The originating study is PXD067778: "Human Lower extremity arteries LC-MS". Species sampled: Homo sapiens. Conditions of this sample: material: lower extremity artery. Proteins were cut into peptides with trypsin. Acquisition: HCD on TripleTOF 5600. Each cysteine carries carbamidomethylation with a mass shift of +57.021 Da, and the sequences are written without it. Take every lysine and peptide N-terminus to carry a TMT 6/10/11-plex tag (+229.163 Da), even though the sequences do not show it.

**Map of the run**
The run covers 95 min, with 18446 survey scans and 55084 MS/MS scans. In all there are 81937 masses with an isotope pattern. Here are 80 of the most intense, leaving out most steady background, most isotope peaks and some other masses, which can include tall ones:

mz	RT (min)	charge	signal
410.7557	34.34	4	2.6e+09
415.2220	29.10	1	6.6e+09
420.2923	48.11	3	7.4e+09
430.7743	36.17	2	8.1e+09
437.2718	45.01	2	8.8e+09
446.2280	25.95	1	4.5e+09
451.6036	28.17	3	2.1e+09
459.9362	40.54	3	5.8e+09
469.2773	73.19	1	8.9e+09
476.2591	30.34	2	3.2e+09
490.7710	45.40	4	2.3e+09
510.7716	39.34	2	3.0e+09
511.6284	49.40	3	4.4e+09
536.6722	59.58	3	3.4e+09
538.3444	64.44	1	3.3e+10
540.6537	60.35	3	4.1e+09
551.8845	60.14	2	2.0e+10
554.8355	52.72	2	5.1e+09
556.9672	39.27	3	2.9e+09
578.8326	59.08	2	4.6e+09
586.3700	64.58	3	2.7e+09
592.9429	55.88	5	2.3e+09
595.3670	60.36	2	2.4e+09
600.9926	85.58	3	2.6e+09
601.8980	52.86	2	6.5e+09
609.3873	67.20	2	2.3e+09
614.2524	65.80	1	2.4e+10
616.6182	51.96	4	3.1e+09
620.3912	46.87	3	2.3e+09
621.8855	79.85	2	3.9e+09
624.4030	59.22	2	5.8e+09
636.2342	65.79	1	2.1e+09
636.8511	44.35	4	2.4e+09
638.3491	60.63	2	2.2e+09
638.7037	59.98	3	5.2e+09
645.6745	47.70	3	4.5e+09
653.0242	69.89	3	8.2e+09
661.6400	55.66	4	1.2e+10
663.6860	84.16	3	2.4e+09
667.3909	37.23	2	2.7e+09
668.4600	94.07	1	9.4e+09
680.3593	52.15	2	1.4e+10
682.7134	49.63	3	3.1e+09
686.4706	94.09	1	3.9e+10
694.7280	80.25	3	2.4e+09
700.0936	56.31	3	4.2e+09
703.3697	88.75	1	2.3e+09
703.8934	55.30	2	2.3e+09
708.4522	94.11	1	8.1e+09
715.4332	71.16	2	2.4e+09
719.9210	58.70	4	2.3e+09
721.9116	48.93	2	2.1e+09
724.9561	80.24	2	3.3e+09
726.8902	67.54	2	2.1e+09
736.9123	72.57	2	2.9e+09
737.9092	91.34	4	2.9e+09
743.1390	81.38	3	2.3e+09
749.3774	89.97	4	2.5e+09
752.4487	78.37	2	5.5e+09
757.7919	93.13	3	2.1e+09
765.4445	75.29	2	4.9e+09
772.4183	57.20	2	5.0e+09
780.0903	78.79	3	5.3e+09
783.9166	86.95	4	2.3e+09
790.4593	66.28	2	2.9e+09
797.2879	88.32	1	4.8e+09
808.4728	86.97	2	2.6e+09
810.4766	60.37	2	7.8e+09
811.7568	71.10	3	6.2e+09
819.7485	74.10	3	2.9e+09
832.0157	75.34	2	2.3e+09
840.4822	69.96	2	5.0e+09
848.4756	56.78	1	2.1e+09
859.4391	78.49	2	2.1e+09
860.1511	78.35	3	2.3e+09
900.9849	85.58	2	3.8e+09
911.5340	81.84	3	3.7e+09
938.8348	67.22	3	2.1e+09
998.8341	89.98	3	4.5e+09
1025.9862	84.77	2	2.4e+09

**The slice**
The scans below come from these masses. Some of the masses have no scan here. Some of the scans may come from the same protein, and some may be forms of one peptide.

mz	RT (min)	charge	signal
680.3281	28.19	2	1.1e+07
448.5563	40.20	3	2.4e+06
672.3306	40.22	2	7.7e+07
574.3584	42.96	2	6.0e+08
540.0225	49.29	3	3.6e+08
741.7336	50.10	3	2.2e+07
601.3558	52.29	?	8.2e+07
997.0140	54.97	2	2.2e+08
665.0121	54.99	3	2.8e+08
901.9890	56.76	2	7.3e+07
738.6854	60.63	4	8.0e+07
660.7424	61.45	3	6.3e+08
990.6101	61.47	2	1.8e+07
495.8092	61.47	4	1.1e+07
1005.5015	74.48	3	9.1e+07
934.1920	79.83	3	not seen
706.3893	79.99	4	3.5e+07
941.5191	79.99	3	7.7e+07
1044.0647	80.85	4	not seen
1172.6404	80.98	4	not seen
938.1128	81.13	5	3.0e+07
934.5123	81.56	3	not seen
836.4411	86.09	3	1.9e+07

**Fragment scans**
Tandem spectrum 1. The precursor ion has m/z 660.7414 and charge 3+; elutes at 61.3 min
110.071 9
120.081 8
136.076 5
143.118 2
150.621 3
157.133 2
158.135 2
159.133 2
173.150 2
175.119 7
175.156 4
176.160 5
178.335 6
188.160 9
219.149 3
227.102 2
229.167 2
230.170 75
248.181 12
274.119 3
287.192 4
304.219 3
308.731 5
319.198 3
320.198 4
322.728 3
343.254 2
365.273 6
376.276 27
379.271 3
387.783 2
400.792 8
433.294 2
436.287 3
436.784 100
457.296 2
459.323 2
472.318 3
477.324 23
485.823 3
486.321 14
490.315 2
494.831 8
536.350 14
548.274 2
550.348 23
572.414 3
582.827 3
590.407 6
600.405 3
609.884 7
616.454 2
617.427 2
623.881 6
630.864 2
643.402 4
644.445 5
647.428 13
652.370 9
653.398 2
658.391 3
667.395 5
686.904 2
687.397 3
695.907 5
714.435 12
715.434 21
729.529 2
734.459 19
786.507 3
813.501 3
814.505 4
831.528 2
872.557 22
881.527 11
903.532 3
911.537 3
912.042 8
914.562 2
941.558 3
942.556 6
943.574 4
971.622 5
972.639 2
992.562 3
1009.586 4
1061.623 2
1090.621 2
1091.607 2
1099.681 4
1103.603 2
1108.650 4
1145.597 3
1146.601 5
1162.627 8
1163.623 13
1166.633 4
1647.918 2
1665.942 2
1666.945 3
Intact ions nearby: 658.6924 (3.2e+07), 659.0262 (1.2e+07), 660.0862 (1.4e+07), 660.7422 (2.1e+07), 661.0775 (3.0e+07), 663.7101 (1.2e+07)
Leading candidate: GKLDVQFSGLTK
Estimated confidence: 99%
Alternative assignments: none found
Protein: Filamin-A (FLNA, P21333)
Peak annotations: 376.276 [y1], 477.324 [y2], 590.407 [y3], 647.428 [y4], 734.459 [y5], 881.527 [y6], 1009.586 [y7], 1108.650 [y8], 287.192 [b1], 644.445 [b2], 322.728 [b2^2], 379.271 [b3^2], 872.557 [b4], 436.784 [b4^2], 971.622 [b5], 486.321 [b5^2], 1099.681 [b6], 550.348 [b6^2], 623.881 [b7^2], 667.395 [b8^2], 695.907 [b9^2], 992.562 [y7-NH3], 658.391 [b8-H2O^2], 686.904 [b9-H2O^2], 687.397 [b9-NH3^2], 616.454 [a2], 120.081 [imm. F], 230.170 [cleaved tag]

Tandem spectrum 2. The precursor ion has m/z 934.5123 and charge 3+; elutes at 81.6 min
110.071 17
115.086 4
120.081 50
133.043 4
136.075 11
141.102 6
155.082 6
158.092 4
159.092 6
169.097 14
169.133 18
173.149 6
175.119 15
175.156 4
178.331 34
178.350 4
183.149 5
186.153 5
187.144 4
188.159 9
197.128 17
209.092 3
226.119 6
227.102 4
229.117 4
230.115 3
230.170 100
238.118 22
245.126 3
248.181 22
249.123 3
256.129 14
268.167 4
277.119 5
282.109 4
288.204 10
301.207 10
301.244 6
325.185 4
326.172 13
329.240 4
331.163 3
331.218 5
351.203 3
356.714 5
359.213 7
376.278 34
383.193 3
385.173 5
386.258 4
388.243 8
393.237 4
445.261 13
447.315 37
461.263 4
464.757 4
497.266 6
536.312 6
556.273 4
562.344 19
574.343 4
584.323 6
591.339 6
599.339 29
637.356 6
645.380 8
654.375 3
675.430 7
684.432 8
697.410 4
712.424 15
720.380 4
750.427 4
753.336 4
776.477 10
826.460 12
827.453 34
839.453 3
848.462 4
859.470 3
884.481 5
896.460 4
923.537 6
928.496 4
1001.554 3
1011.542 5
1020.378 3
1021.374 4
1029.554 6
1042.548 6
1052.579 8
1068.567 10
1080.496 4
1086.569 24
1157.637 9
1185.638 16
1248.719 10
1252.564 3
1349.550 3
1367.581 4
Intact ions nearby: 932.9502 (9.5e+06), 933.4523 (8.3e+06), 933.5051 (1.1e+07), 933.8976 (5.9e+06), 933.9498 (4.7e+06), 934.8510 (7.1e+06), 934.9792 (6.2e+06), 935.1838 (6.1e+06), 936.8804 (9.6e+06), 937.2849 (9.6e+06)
Leading candidate: ASGPGLN(deam)TTGVPASLPVEFTIDAK
Estimated confidence: 98%
Alternative assignments: none found
Protein: Filamin-A (FLNA, P21333)
Peak annotations: 376.278 [y1], 447.315 [y2], 562.344 [y3], 675.430 [y4], 776.477 [y5], 923.537 [y6], 1052.579 [y7], 1248.719 [y9], 301.207 [b1], 388.243 [b2], 445.261 [b3], 599.339 [b5], 712.424 [b6], 827.453 [b7], 928.496 [b8], 1029.554 [b9], 1086.569 [b10], 1185.638 [b11], 1011.542 [b9-H2O], 1068.567 [b10-H2O], 684.432 [a6], 1001.554 [a9], 1157.637 [a11], 238.118 [internal PAS-H2O], 256.129 [internal PAS], 268.167 [internal PGL], 326.172 [internal PVE], 383.193 [internal PGLN(deam)], 120.081 [imm. F], 230.170 [cleaved tag]

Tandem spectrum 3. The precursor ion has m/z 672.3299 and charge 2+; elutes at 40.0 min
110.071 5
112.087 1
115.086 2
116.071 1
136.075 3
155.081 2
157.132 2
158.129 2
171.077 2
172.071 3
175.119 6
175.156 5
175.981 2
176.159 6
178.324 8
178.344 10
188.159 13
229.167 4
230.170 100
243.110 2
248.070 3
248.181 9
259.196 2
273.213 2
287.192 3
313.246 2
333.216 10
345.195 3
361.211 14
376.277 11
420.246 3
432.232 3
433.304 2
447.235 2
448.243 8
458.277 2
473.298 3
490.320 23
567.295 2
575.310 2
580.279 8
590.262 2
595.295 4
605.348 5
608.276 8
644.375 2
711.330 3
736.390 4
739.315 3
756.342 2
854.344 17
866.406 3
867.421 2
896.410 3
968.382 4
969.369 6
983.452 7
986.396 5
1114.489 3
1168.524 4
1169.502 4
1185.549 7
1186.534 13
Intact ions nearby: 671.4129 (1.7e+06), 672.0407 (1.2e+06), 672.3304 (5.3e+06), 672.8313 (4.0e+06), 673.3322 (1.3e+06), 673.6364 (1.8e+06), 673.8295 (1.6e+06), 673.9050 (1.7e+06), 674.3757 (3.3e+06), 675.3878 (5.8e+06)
Leading candidate: MSCMDNK
Estimated confidence: 99%
Alternative assignments: none found
Protein: Filamin-A (FLNA, P21333)
Peak annotations: 376.277 [y1], 490.320 [y2], 605.348 [y3], 736.390 [y4], 983.452 [y6], 361.211 [b1], 448.243 [b2], 608.276 [b3], 739.315 [b4], 854.344 [b5], 968.382 [b6], 473.298 [y2-NH3], 590.262 [b3-H2O], 333.216 [a1], 420.246 [a2], 580.279 [a3], 230.170 [cleaved tag]

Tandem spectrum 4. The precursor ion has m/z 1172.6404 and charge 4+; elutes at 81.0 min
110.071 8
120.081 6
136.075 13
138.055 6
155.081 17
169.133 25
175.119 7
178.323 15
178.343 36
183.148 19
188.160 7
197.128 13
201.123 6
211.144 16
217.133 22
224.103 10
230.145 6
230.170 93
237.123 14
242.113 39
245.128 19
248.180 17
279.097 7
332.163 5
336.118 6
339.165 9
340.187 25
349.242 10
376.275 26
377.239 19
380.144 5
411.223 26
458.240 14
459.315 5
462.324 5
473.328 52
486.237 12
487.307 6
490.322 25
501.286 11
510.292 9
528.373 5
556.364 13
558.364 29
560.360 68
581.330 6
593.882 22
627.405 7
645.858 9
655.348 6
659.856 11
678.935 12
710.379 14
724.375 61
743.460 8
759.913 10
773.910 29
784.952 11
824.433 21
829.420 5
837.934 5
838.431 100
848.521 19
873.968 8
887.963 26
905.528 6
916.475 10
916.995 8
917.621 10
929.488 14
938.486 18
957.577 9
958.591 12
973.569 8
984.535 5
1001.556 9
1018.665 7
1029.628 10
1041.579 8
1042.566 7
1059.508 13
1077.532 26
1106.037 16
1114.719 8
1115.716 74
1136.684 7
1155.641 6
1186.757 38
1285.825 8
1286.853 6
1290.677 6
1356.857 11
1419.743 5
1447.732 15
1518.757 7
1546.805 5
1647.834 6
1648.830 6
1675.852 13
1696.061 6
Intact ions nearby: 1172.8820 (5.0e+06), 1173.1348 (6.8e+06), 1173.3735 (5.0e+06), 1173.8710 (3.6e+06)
Leading candidate: FLPREEGPYEVEVTYDGVPVPGSPFPLEAVAPTKPSK as its M+1 isotope
Estimated confidence: 98%
Alternative assignments: none found
Protein: Filamin-A (FLNA, P21333)
Peak annotations: 376.275 [y1], 560.360 [y3], 917.621 [y4], 459.315 [y4^2], 1018.665 [y5], 1115.716 [y6], 558.364 [y6^2], 1186.757 [y7], 593.882 [y7^2], 1285.825 [y8], 1356.857 [y9], 678.935 [y9^2], 743.460 [y10^2], 1696.061 [y12], 848.521 [y12^2], 377.239 [b1], 490.322 [b2], 1001.556 [b6], 501.286 [b6^2], 1155.641 [b8], 659.856 [b9^2], 1447.732 [b10], 724.375 [b10^2], 1546.805 [b11], 773.910 [b11^2], 1675.852 [b12], 838.431 [b12^2], 887.963 [b13^2], 938.486 [b14^2], 1077.532 [b16^2], 1106.037 [b17^2], 984.535 [b6-NH3], 829.420 [b12-H2O^2], 929.488 [b14-H2O^2], 349.242 [a1], 462.324 [a2], 973.569 [a6], 1419.743 [a10], 155.081 [internal GP], 169.133 [internal VP-CO], 183.148 [internal LP-CO], 197.128 [internal VP], 201.123 [internal VT], 211.144 [internal LP], 217.133 [internal PF-CO], 224.103 [internal PGS-H2O], 242.113 [internal PGS], 245.128 [internal PF], 279.097 [internal YD], 332.163 [internal SPF], 336.118 [internal YDG], 339.165 [internal PGSP], 340.187 [internal PLE], 380.144 [internal TYD], 411.223 [internal PLEA], 486.237 [internal PGSPF], 510.292 [internal PLEAV], 556.364 [internal PTK], 581.330 [internal PLEAVA], 627.405 [internal APTK], 655.348 [internal PFPLEA], 120.081 [imm. F], 136.075 [imm. Y], 230.170 [cleaved tag]

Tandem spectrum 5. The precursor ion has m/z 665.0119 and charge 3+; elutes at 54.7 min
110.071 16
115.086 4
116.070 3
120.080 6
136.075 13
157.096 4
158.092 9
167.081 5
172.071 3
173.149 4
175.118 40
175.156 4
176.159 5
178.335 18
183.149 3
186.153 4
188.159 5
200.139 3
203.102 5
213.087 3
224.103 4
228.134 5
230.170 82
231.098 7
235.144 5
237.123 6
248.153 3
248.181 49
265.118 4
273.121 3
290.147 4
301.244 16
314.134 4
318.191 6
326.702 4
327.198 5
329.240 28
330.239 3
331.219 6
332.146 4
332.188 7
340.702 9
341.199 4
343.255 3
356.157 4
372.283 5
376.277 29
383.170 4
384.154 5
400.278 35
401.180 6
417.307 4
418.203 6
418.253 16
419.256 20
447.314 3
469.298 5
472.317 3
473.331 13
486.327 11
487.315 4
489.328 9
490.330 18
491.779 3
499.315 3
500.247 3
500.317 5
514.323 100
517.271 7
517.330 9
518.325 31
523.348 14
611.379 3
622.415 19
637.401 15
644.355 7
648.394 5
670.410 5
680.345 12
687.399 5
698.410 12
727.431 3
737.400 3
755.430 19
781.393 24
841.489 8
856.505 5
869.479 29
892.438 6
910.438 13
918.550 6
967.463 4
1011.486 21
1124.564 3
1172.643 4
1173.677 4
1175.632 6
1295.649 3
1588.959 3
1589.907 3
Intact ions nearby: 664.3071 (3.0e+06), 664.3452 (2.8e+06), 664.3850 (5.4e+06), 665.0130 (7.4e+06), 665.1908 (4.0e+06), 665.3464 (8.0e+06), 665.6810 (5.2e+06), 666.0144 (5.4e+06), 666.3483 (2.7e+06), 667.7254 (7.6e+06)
Leading candidate: VANPSGNLTETYVQDR
Estimated confidence: 99%
Alternative assignments: none found
Protein: Filamin-A (FLNA, P21333)
Peak annotations: 175.118 [y1], 290.147 [y2], 418.203 [y3], 517.271 [y4], 680.345 [y5], 781.393 [y6], 910.438 [y7], 1011.486 [y8], 1124.564 [y9], 1295.649 [y11], 329.240 [b1], 400.278 [b2], 514.323 [b3], 611.379 [b4], 698.410 [b5], 755.430 [b6], 869.479 [b7], 158.092 [y1-NH3], 273.121 [y2-NH3], 401.180 [y3-NH3], 500.247 [y4-NH3], 892.438 [y7-H2O], 737.400 [b6-H2O], 301.244 [a1], 372.283 [a2], 486.327 [a3], 670.410 [a5], 727.431 [a6], 172.071 [internal GN], 200.139 [internal NL-CO], 213.087 [internal TE-H2O], 228.134 [internal NL], 231.098 [internal TE], 237.123 [internal TY-CO], 265.118 [internal TY], 314.134 [internal TET-H2O], 332.146 [internal TET], 356.157 [internal NPSG], 136.075 [imm. Y], 230.170 [cleaved tag]

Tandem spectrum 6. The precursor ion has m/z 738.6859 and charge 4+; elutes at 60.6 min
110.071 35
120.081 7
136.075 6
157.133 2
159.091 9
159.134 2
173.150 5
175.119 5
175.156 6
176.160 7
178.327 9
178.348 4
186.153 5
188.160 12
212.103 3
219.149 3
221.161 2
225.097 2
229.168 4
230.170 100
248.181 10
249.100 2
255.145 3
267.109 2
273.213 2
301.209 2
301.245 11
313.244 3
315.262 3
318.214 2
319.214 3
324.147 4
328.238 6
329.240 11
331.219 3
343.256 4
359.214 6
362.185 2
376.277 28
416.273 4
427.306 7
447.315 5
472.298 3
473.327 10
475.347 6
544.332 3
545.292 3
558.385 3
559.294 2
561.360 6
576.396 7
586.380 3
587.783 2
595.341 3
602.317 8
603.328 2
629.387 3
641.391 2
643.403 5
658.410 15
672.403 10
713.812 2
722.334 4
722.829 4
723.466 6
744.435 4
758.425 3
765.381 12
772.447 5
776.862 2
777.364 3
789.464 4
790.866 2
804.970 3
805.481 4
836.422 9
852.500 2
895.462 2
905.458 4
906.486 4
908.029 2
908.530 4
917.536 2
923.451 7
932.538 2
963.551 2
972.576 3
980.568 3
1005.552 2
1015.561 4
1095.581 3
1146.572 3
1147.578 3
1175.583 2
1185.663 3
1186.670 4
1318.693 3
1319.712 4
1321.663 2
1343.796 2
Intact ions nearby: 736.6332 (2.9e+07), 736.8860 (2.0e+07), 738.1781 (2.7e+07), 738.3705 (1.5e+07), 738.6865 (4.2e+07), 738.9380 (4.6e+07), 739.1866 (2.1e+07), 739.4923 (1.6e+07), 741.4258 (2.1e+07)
Leading candidate: VSGLGEKVDVGKDQEFTVK
Estimated confidence: 99%
Alternative assignments: none found
Protein: Filamin-A (FLNA, P21333)
Peak annotations: 376.277 [y1], 475.347 [y2], 576.396 [y3], 723.466 [y4], 852.500 [y5], 980.568 [y6], 1095.581 [y7], 804.970 [y10^2], 789.464 [y15^3], 329.240 [b1], 416.273 [b2], 586.380 [b4], 643.403 [b5], 772.447 [b6], 1343.796 [b9], 672.403 [b9^2], 558.385 [y3-H2O], 963.551 [y6-NH3], 301.245 [a1], 544.332 [internal GEK], 629.387 [internal DVGK], 120.081 [imm. F], 230.170 [cleaved tag]

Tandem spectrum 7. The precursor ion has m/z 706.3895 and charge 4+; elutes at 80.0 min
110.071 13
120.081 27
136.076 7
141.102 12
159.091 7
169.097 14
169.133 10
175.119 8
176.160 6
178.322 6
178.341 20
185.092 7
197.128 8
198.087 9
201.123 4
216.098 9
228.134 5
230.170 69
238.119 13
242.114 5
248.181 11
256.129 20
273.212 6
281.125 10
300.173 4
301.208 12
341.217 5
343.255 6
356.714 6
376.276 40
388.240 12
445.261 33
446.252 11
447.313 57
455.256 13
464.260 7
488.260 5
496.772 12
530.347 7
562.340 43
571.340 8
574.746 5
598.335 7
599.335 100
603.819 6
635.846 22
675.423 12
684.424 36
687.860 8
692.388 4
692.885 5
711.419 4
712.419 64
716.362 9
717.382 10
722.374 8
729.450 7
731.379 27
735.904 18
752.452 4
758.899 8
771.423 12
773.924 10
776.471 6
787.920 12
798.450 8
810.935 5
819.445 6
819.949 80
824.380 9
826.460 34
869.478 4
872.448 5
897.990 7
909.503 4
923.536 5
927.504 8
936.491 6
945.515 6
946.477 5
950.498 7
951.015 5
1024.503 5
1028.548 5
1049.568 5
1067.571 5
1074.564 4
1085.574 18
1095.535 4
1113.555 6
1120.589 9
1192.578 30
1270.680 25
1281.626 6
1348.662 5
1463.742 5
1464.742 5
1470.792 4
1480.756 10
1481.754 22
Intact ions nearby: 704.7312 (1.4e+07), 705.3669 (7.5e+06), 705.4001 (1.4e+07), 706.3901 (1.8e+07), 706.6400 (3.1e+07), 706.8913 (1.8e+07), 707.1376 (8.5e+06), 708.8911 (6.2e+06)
Against scan 2, this peptide measures about 21.01 Da heavier. Recurring here: scan 2's b5, b6, y1, y2, y3, y4, y5 and y6.
Leading candidate: ASGPGLNTTGVPASLPVEFTIDAK plus a sodium ion in place of a proton (+21.982 Da), site not determined
Estimated confidence: 90%
Alternative assignments: none found
Protein: Filamin-A (FLNA, P21333)
Peak annotations: 376.276 [y1], 447.313 [y2], 562.340 [y3], 675.423 [y4], 776.471 [y5], 923.536 [y6], 1074.564 [y7], 1270.680 [y9], 635.846 [y9^2], 692.388 [y10^2], 1470.792 [y11], 735.904 [y11^2], 771.423 [y12^2], 819.949 [y13^2], 869.478 [y14^2], 897.990 [y15^2], 301.208 [b1], 388.240 [b2], 445.261 [b3], 599.335 [b5], 712.419 [b6], 826.460 [b7], 927.504 [b8], 1028.548 [b9], 1085.574 [b10], 909.503 [b8-H2O], 1067.571 [b10-H2O], 273.212 [a1], 571.340 [a5], 684.424 [a6], 141.102 [internal PA-CO], 169.097 [internal PA], 169.133 [internal VP-CO], 197.128 [internal VP], 198.087 [internal NT-H2O], 201.123 [internal SL], 216.098 [internal NT], 228.134 [internal LN], 238.119 [internal PAS-H2O], 242.114 [internal SGP], 256.129 [internal PAS], 120.081 [imm. F], 230.170 [cleaved tag], 692.885 [y10^2 iso1]

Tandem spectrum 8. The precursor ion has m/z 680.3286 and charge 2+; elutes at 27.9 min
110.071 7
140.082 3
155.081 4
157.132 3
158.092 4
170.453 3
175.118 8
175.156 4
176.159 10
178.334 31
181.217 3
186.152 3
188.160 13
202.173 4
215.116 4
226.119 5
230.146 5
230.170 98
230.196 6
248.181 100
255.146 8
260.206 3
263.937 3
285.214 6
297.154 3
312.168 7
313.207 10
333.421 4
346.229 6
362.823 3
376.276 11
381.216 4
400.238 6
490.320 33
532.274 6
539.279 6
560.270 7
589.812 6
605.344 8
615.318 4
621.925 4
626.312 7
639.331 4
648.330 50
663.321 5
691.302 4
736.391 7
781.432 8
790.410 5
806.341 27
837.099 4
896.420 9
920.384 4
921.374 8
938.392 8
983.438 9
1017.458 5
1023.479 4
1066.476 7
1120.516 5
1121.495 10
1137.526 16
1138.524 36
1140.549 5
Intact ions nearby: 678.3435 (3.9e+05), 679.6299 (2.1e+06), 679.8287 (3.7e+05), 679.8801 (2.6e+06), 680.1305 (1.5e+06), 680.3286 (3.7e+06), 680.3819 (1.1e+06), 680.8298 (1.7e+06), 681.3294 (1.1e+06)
Relative to scan 3, the neutral mass is about 16.00 Da heavier. The peaks in common include that scan's y1, y2, y3, y4 and y6.
Leading candidate: M(ox)SCMDNK
Estimated confidence: 90%
Alternative assignments: none found
Protein: Filamin-A (FLNA, P21333)
Peak annotations: 376.276 [y1], 490.320 [y2], 605.344 [y3], 736.391 [y4], 896.420 [y5], 983.438 [y6], 400.238 [b2-CH4SO], 560.270 [b3-CH4SO], 806.341 [b5-CH4SO], 920.384 [b6-CH4SO], 648.330 [p-CH4SO^2], 230.170 [cleaved tag]

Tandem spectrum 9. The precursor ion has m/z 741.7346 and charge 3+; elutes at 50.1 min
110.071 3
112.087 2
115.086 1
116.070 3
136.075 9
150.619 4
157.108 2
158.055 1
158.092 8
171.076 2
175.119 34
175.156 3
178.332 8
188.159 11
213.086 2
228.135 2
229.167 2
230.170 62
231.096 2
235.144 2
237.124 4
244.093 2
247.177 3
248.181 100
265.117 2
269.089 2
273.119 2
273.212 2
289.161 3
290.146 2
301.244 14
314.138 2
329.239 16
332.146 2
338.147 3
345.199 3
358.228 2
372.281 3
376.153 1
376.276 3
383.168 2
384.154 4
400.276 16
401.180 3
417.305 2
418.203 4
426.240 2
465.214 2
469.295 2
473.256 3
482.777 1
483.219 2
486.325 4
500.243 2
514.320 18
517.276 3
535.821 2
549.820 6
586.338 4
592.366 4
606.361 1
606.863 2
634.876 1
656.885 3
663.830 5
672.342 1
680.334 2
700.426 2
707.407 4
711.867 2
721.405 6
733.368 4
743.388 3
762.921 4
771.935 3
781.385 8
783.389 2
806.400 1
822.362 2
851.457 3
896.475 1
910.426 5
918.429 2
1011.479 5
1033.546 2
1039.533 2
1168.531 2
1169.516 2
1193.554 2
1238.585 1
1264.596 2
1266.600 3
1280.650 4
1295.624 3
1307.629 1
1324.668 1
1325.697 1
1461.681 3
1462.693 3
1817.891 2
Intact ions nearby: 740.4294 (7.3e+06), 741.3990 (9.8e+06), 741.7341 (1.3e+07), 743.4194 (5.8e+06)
Leading candidate: ARVANPSGNLTETYVQDR as its M+3 isotope
Estimated confidence: 85%
Alternative assignments: none found
Protein: Filamin-A (FLNA, P21333)
Peak annotations: 175.119 [y1], 290.146 [y2], 418.203 [y3], 517.276 [y4], 680.334 [y5], 781.385 [y6], 910.426 [y7], 1011.479 [y8], 1238.585 [y10], 1295.624 [y11], 157.108 [y1-H2O], 158.092 [y1-NH3], 273.119 [y2-NH3], 401.180 [y3-NH3], 500.243 [y4-NH3], 1461.681 [y13-H2O], 1462.693 [y13-NH3], 482.777 [b8-H2O^2], 273.212 [a1], 112.087 [imm. R-NH3], 136.075 [imm. Y], 230.170 [cleaved tag]

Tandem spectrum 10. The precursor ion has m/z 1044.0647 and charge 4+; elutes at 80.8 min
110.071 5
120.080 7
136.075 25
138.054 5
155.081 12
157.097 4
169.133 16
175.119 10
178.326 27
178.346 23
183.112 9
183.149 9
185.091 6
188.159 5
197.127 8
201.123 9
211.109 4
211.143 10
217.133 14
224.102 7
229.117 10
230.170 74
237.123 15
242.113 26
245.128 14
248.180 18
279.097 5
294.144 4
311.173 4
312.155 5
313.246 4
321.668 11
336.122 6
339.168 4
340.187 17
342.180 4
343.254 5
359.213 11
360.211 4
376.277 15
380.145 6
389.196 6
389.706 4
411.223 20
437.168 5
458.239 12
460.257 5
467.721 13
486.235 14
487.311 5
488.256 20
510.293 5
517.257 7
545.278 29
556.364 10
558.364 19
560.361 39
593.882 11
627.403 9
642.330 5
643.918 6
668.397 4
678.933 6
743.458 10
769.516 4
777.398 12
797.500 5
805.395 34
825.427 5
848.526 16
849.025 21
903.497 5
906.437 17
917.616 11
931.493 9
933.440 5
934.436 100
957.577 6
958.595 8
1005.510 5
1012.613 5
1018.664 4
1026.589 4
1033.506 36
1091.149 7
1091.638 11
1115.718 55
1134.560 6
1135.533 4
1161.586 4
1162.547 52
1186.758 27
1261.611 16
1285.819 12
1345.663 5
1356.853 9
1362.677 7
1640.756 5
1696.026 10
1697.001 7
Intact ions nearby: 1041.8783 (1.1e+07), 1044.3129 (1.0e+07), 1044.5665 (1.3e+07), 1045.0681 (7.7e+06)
Leading candidate: EEGPYEVEVTYDGVPVPGSPFPLEAVAPTKPSK
Estimated confidence: 99%
Alternative assignments: none found
Protein: Filamin-A (FLNA, P21333)
Peak annotations: 376.277 [y1], 560.361 [y3], 917.616 [y4], 1018.664 [y5], 1115.718 [y6], 558.364 [y6^2], 1186.758 [y7], 593.882 [y7^2], 1285.819 [y8], 1356.853 [y9], 678.933 [y9^2], 743.458 [y10^2], 1696.026 [y12], 848.526 [y12^2], 1091.149 [y17^2], 359.213 [b1], 488.256 [b2], 545.278 [b3], 642.330 [b4], 805.395 [b5], 934.436 [b6], 1033.506 [b7], 1162.547 [b8], 1261.611 [b9], 1362.677 [b10], 1640.756 [b12], 460.257 [a2], 777.398 [a5], 906.437 [a6], 1005.510 [a7], 1134.560 [a8], 155.081 [internal GP], 157.097 [internal GV], 169.133 [internal VP-CO], 183.112 [internal VT-H2O], 183.149 [internal PL-CO], 185.091 [internal SP], 197.127 [internal VP], 201.123 [internal VT], 211.109 [internal EV-H2O], 211.143 [internal PL], 217.133 [internal PF-CO], 224.102 [internal PGS-H2O], 229.117 [internal EV], 242.113 [internal PGS], 245.128 [internal PF], 279.097 [internal YD], 336.122 [internal YDG], 339.168 [internal PGSP], 340.187 [internal PLE], 342.180 [internal PFP], 380.145 [internal TYD], 411.223 [internal PLEA], 437.168 [internal TYDG], 486.235 [internal PGSPF], 510.293 [internal PLEAV], 556.364 [internal PTK], 627.403 [internal APTK], 120.080 [imm. F], 136.075 [imm. Y], 230.170 [cleaved tag], 849.025 [y12^2 iso1]

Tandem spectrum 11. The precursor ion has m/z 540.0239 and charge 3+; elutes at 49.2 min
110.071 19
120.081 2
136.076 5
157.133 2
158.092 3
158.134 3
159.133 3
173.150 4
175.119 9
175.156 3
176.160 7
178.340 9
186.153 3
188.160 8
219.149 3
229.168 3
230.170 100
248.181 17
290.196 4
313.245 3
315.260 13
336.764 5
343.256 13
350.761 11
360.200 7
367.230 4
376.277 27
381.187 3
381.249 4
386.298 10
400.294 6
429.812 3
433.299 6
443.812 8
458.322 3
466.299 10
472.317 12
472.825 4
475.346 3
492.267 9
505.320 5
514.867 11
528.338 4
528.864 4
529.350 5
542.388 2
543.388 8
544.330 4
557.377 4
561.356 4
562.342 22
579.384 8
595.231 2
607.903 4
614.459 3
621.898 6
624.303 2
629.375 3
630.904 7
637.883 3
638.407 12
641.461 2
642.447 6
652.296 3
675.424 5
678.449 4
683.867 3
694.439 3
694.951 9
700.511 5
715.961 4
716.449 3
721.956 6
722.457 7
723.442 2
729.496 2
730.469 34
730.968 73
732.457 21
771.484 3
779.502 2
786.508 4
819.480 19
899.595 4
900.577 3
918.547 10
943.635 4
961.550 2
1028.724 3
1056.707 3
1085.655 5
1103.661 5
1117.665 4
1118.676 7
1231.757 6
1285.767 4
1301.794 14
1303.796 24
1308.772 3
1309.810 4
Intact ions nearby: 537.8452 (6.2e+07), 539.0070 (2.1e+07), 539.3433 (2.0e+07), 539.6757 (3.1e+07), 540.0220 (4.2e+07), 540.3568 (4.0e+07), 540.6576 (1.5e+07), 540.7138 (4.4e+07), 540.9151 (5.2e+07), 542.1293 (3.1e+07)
Leading candidate: IKVSGLGEK
Estimated confidence: 99%
Alternative assignments: none found
Protein: Filamin-A (FLNA, P21333)
Peak annotations: 376.277 [y1], 505.320 [y2], 562.342 [y3], 675.424 [y4], 819.480 [y6], 918.547 [y7], 638.407 [y8^2], 343.256 [b1], 700.511 [b2], 350.761 [b2^2], 400.294 [b3^2], 443.812 [b4^2], 943.635 [b5], 472.317 [b5^2], 528.864 [b6^2], 557.377 [b7^2], 621.898 [b8^2], 544.330 [y3-H2O], 315.260 [a1], 230.170 [cleaved tag]

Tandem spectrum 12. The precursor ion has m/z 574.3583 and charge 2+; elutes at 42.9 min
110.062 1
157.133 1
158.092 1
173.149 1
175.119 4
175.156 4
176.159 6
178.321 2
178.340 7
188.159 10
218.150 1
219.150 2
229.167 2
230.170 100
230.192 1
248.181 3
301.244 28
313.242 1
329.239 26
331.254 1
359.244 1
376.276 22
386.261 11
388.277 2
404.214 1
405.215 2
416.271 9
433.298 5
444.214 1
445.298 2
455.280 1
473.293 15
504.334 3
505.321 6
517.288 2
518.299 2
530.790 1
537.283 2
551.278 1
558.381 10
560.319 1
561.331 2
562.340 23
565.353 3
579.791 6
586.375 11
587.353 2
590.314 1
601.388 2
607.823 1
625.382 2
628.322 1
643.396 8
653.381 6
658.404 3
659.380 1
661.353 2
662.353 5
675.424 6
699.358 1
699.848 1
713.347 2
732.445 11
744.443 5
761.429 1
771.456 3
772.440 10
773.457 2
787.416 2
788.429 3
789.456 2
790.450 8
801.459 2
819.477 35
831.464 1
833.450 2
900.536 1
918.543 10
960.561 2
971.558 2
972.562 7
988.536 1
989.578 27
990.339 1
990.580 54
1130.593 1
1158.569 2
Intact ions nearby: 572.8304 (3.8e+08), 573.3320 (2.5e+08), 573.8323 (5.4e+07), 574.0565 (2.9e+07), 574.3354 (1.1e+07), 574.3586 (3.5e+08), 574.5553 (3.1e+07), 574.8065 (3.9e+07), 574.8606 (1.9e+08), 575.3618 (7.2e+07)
Compared with scan 11, this peptide measures about 470.35 Da lighter. Shared peaks include that scan's y1, y2, y3, y4 and y6. Moved by the same mass: scan 11's b5 to 473.293 (b3 here).
Leading candidate: VSGLGEK
Estimated confidence: 99%
Alternative assignments: none found
Protein: Filamin-A (FLNA, P21333)
Peak annotations: 376.276 [y1], 505.321 [y2], 562.340 [y3], 675.424 [y4], 732.445 [y5], 819.477 [y6], 329.239 [b1], 416.271 [b2], 473.293 [b3], 586.375 [b4], 643.396 [b5], 772.440 [b6], 658.404 [y4-NH3], 801.459 [y6-H2O], 455.280 [b3-H2O], 625.382 [b5-H2O], 301.244 [a1], 388.277 [a2], 445.298 [a3], 558.381 [a4], 744.443 [a6], 565.353 [p-H2O^2], 230.170 [cleaved tag]

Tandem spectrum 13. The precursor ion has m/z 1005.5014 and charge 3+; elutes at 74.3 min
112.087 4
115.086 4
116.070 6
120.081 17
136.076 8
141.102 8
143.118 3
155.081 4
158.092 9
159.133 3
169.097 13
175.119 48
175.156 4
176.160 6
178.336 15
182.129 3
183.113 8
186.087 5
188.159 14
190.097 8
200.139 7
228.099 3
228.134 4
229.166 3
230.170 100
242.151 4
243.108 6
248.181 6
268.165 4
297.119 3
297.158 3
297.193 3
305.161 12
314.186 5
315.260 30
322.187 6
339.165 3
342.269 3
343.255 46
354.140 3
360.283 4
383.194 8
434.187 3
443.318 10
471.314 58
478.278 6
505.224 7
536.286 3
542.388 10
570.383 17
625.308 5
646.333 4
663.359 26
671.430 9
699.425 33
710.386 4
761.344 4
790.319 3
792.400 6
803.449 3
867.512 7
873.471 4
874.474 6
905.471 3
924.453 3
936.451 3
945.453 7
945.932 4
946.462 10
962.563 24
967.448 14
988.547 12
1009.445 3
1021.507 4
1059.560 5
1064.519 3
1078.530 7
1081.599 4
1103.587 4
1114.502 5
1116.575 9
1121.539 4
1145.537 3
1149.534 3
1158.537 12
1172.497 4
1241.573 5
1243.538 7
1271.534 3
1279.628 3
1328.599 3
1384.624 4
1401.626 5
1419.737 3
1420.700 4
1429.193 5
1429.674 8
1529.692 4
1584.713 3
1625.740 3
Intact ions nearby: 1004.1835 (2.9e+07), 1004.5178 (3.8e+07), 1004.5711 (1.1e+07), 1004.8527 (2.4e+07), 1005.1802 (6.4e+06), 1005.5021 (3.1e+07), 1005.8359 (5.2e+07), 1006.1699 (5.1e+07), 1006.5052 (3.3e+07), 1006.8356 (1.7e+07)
Leading candidate: LQVEPAVDTSGVQCYGPGIEGQGVFR with a sodium ion in place of a proton (+21.982 Da); the site is not settled
Estimated confidence: 90%
Alternative assignments: none found
Protein: Filamin-A (FLNA, P21333)
Peak annotations: 175.119 [y1], 322.187 [y2], 478.278 [y4], 663.359 [y6], 792.400 [y7], 905.471 [y8], 1059.560 [y10], 1116.575 [y11], 1279.628 [y12], 1158.537 [y22^2], 343.255 [b1], 471.314 [b2], 570.383 [b3], 699.425 [b4], 867.512 [b6], 1103.587 [b8], 158.092 [y1-NH3], 305.161 [y2-NH3], 646.333 [y6-NH3], 1149.534 [y22-H2O^2], 315.260 [a1], 443.318 [a2], 542.388 [a3], 671.430 [a4], 141.102 [internal PA-CO], 155.081 [internal GP], 169.097 [internal PA], 186.087 [internal GQ], 200.139 [internal QV-CO], 228.134 [internal QV], 243.108 [internal GQG], 268.165 [internal PAV], 112.087 [imm. R-NH3], 120.081 [imm. F], 136.076 [imm. Y], 230.170 [cleaved tag]

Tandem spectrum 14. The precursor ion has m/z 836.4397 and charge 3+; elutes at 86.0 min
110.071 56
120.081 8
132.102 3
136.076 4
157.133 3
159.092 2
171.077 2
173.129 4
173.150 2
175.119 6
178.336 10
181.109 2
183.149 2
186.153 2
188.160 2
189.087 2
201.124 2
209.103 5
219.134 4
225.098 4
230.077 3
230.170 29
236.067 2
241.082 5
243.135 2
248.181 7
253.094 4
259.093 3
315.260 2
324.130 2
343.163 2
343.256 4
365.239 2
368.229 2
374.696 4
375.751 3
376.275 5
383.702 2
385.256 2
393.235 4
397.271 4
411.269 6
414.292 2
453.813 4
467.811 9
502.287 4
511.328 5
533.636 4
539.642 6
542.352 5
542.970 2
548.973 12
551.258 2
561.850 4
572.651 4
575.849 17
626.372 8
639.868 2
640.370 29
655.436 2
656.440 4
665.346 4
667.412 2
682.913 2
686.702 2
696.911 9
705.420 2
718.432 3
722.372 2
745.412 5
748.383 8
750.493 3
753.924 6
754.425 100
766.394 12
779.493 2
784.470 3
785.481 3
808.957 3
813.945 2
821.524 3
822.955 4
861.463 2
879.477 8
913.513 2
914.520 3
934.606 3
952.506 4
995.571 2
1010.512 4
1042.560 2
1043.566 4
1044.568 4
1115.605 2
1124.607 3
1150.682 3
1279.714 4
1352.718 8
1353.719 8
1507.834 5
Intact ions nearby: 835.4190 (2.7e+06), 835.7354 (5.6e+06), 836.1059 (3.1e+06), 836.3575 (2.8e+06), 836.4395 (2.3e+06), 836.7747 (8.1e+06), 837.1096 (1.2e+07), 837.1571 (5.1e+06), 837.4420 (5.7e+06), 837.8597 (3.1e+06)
Leading candidate: GAGSYTIMVLFADQAT(-h2o)PTSPIR
Estimated confidence: 10%
Alternative assignments: GAGSYTIMVLFADQATPT(-h2o)SPIR, 10%; GAGSYTIMVLFADQATPTS(-h2o)PIR, 10%
Positional isomers that this scan does not fully resolve.
Protein: Filamin-A (FLNA, P21333), if the peptide is right
Peak annotations (first sequence): 175.119 [y1], 385.256 [y3], 502.287 [b4], 665.346 [b5], 766.394 [b6], 879.477 [b7], 1010.512 [b8], 368.229 [y3-NH3], 748.383 [b6-H2O], 861.463 [b7-H2O], 120.081 [imm. F], 136.076 [imm. Y], 230.170 [cleaved tag]

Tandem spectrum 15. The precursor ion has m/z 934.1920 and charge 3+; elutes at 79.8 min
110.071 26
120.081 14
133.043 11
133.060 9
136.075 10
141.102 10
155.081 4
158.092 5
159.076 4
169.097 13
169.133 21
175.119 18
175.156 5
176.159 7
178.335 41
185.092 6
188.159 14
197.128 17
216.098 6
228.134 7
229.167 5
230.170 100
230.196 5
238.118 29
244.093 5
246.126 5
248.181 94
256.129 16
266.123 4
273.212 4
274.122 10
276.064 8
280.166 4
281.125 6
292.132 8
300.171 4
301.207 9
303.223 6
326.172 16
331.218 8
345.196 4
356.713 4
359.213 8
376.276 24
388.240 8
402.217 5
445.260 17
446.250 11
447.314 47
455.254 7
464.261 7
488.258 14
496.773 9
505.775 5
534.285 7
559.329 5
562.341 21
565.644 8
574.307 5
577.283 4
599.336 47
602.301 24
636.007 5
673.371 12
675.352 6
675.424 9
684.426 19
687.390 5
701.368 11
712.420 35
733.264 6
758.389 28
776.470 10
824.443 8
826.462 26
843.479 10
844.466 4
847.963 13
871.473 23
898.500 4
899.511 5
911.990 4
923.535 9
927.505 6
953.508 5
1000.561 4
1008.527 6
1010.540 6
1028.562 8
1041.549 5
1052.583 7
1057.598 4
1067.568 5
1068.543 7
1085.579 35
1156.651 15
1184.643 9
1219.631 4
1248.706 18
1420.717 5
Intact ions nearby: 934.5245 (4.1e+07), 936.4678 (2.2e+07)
Against scan 2, this peptide measures about 0.96 Da lighter. Shared peaks include that scan's y1, y2, y3, y4, y5, y6, y7 and y9.
Leading candidate: ASGPGLNTTGVPASLPVEFTIDAK
Estimated confidence: 99%
Alternative assignments: none found
Protein: Filamin-A (FLNA, P21333)
Peak annotations: 376.276 [y1], 447.314 [y2], 562.341 [y3], 675.424 [y4], 776.470 [y5], 923.535 [y6], 1052.583 [y7], 1248.706 [y9], 301.207 [b1], 388.240 [b2], 445.260 [b3], 599.336 [b5], 712.420 [b6], 826.462 [b7], 927.505 [b8], 1028.562 [b9], 1085.579 [b10], 1184.643 [b11], 1010.540 [b9-H2O], 1067.568 [b10-H2O], 1068.543 [b10-NH3], 273.212 [a1], 684.426 [a6], 899.511 [a8], 1000.561 [a9], 1156.651 [a11], 238.118 [internal PAS-H2O], 256.129 [internal PAS], 326.172 [internal PVE], 120.081 [imm. F], 230.170 [cleaved tag]

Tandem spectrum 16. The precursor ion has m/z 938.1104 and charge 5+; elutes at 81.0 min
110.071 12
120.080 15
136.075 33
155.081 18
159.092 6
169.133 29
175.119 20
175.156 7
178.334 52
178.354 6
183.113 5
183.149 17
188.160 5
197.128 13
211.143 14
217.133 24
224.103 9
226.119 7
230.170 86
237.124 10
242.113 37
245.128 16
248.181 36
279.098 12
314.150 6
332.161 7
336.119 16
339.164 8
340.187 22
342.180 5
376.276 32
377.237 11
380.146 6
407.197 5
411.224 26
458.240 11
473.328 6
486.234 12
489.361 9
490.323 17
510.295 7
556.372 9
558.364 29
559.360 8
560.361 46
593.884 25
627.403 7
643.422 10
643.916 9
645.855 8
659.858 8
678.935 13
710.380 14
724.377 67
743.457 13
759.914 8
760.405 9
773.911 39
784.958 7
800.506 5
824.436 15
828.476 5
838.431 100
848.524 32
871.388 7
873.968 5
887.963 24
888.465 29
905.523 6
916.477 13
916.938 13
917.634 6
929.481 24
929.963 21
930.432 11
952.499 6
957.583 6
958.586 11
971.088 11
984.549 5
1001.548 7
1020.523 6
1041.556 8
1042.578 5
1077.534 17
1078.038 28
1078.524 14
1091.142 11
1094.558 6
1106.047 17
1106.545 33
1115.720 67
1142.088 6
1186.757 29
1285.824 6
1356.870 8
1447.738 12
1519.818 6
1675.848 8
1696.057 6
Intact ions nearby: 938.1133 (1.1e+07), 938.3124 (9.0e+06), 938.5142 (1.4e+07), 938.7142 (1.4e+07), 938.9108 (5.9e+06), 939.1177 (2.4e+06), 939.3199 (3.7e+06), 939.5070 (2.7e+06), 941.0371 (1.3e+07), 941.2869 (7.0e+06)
Compared with scan 10, the neutral mass is about 513.29 Da heavier. The peaks in common include that scan's y7^2, y8, y9, y9^2, y10^2, y12, y12^2 and y17^2. Shifted by that mass: scan 10's b6 to 1447.738 (b10 here), b8 to 1675.848 (b12 here).
Leading candidate: FLPREEGPYEVEVTYDGVPVPGSPFPLEAVAPTKPSK
Estimated confidence: 99%
Alternative assignments: none found
Protein: Filamin-A (FLNA, P21333)
Peak annotations: 376.276 [y1], 560.361 [y3], 1115.720 [y6], 558.364 [y6^2], 1186.757 [y7], 593.884 [y7^2], 1285.824 [y8], 643.422 [y8^2], 1356.870 [y9], 678.935 [y9^2], 743.457 [y10^2], 1696.057 [y12], 848.524 [y12^2], 1091.142 [y17^2], 377.237 [b1], 490.323 [b2], 659.858 [b9^2], 1447.738 [b10], 724.377 [b10^2], 773.911 [b11^2], 1675.848 [b12], 838.431 [b12^2], 887.963 [b13^2], 1077.534 [b16^2], 1106.047 [b17^2], 1041.556 [b7-NH3], 929.481 [b14-H2O^2], 155.081 [internal GP], 169.133 [internal VP-CO], 183.149 [internal LP-CO], 197.128 [internal VP], 211.143 [internal LP], 217.133 [internal PF-CO], 224.103 [internal PGS-H2O], 242.113 [internal PGS], 245.128 [internal PF], 279.098 [internal YD], 314.150 [internal SPF-H2O], 332.161 [internal SPF], 336.119 [internal YDG], 339.164 [internal PGSP], 340.187 [internal PLE], 342.180 [internal PFP], 380.146 [internal TYD], 411.224 [internal PLEA], 486.234 [internal PGSPF], 510.295 [internal PLEAV], 627.403 [internal APTK], 120.080 [imm. F], 136.075 [imm. Y], 230.170 [cleaved tag], 888.465 [b13^2 iso1], 1078.038 [b16^2 iso1], 1106.545 [b17^2 iso1]

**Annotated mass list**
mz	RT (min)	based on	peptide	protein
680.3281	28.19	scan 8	M(ox)SCMDNK	FLNA
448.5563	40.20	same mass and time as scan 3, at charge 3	MSCMDNK	FLNA
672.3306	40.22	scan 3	MSCMDNK	FLNA
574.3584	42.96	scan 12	VSGLGEK	FLNA
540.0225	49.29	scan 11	IKVSGLGEK	FLNA
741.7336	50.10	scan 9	ARVANPSGNLTETYVQDR as its M+3 isotope	FLNA
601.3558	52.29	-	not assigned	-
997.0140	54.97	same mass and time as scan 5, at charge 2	VANPSGNLTETYVQDR	FLNA
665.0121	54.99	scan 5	VANPSGNLTETYVQDR	FLNA
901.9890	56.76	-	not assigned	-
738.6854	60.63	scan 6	VSGLGEKVDVGKDQEFTVK	FLNA
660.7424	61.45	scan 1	GKLDVQFSGLTK	FLNA
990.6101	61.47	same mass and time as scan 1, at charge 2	GKLDVQFSGLTK	FLNA
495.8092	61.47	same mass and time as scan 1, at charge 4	GKLDVQFSGLTK	FLNA
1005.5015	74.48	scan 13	LQVEPAVDTSGVQCYGPGIEGQGVFR and a sodium ion in place of a proton (+21.982 Da), position not fixed by the fragments	FLNA
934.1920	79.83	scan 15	ASGPGLNTTGVPASLPVEFTIDAK	FLNA
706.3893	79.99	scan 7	ASGPGLNTTGVPASLPVEFTIDAK and a sodium ion in place of a proton (+21.982 Da), position not fixed by the fragments	FLNA
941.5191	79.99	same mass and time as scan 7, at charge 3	ASGPGLNTTGVPASLPVEFTIDAK with a sodium ion in place of a proton (+21.982 Da); the site is not settled	FLNA
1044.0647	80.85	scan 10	EEGPYEVEVTYDGVPVPGSPFPLEAVAPTKPSK	FLNA
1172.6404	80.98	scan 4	FLPREEGPYEVEVTYDGVPVPGSPFPLEAVAPTKPSK as its M+1 isotope	FLNA
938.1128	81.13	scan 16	FLPREEGPYEVEVTYDGVPVPGSPFPLEAVAPTKPSK	FLNA
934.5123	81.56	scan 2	ASGPGLN(deam)TTGVPASLPVEFTIDAK	FLNA
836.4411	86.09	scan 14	GAGSYTIMVLFADQAT(-h2o)PTSPIR (only a guess)	FLNA, if the peptide is right

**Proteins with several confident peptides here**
- Scans 1, 2, 3, 4, 5, 6, 7, 8, 9, 10, 11, 12, 13, 15 and 16: 11 peptides of Filamin-A (FLNA, P21333). These scans cover residues 905-916, 974-994, 1033-1069, 1247-1272, 1295-1312, 1400-1406 and 1550-1573 of its 2647 residues. Scan 14 may belong here too.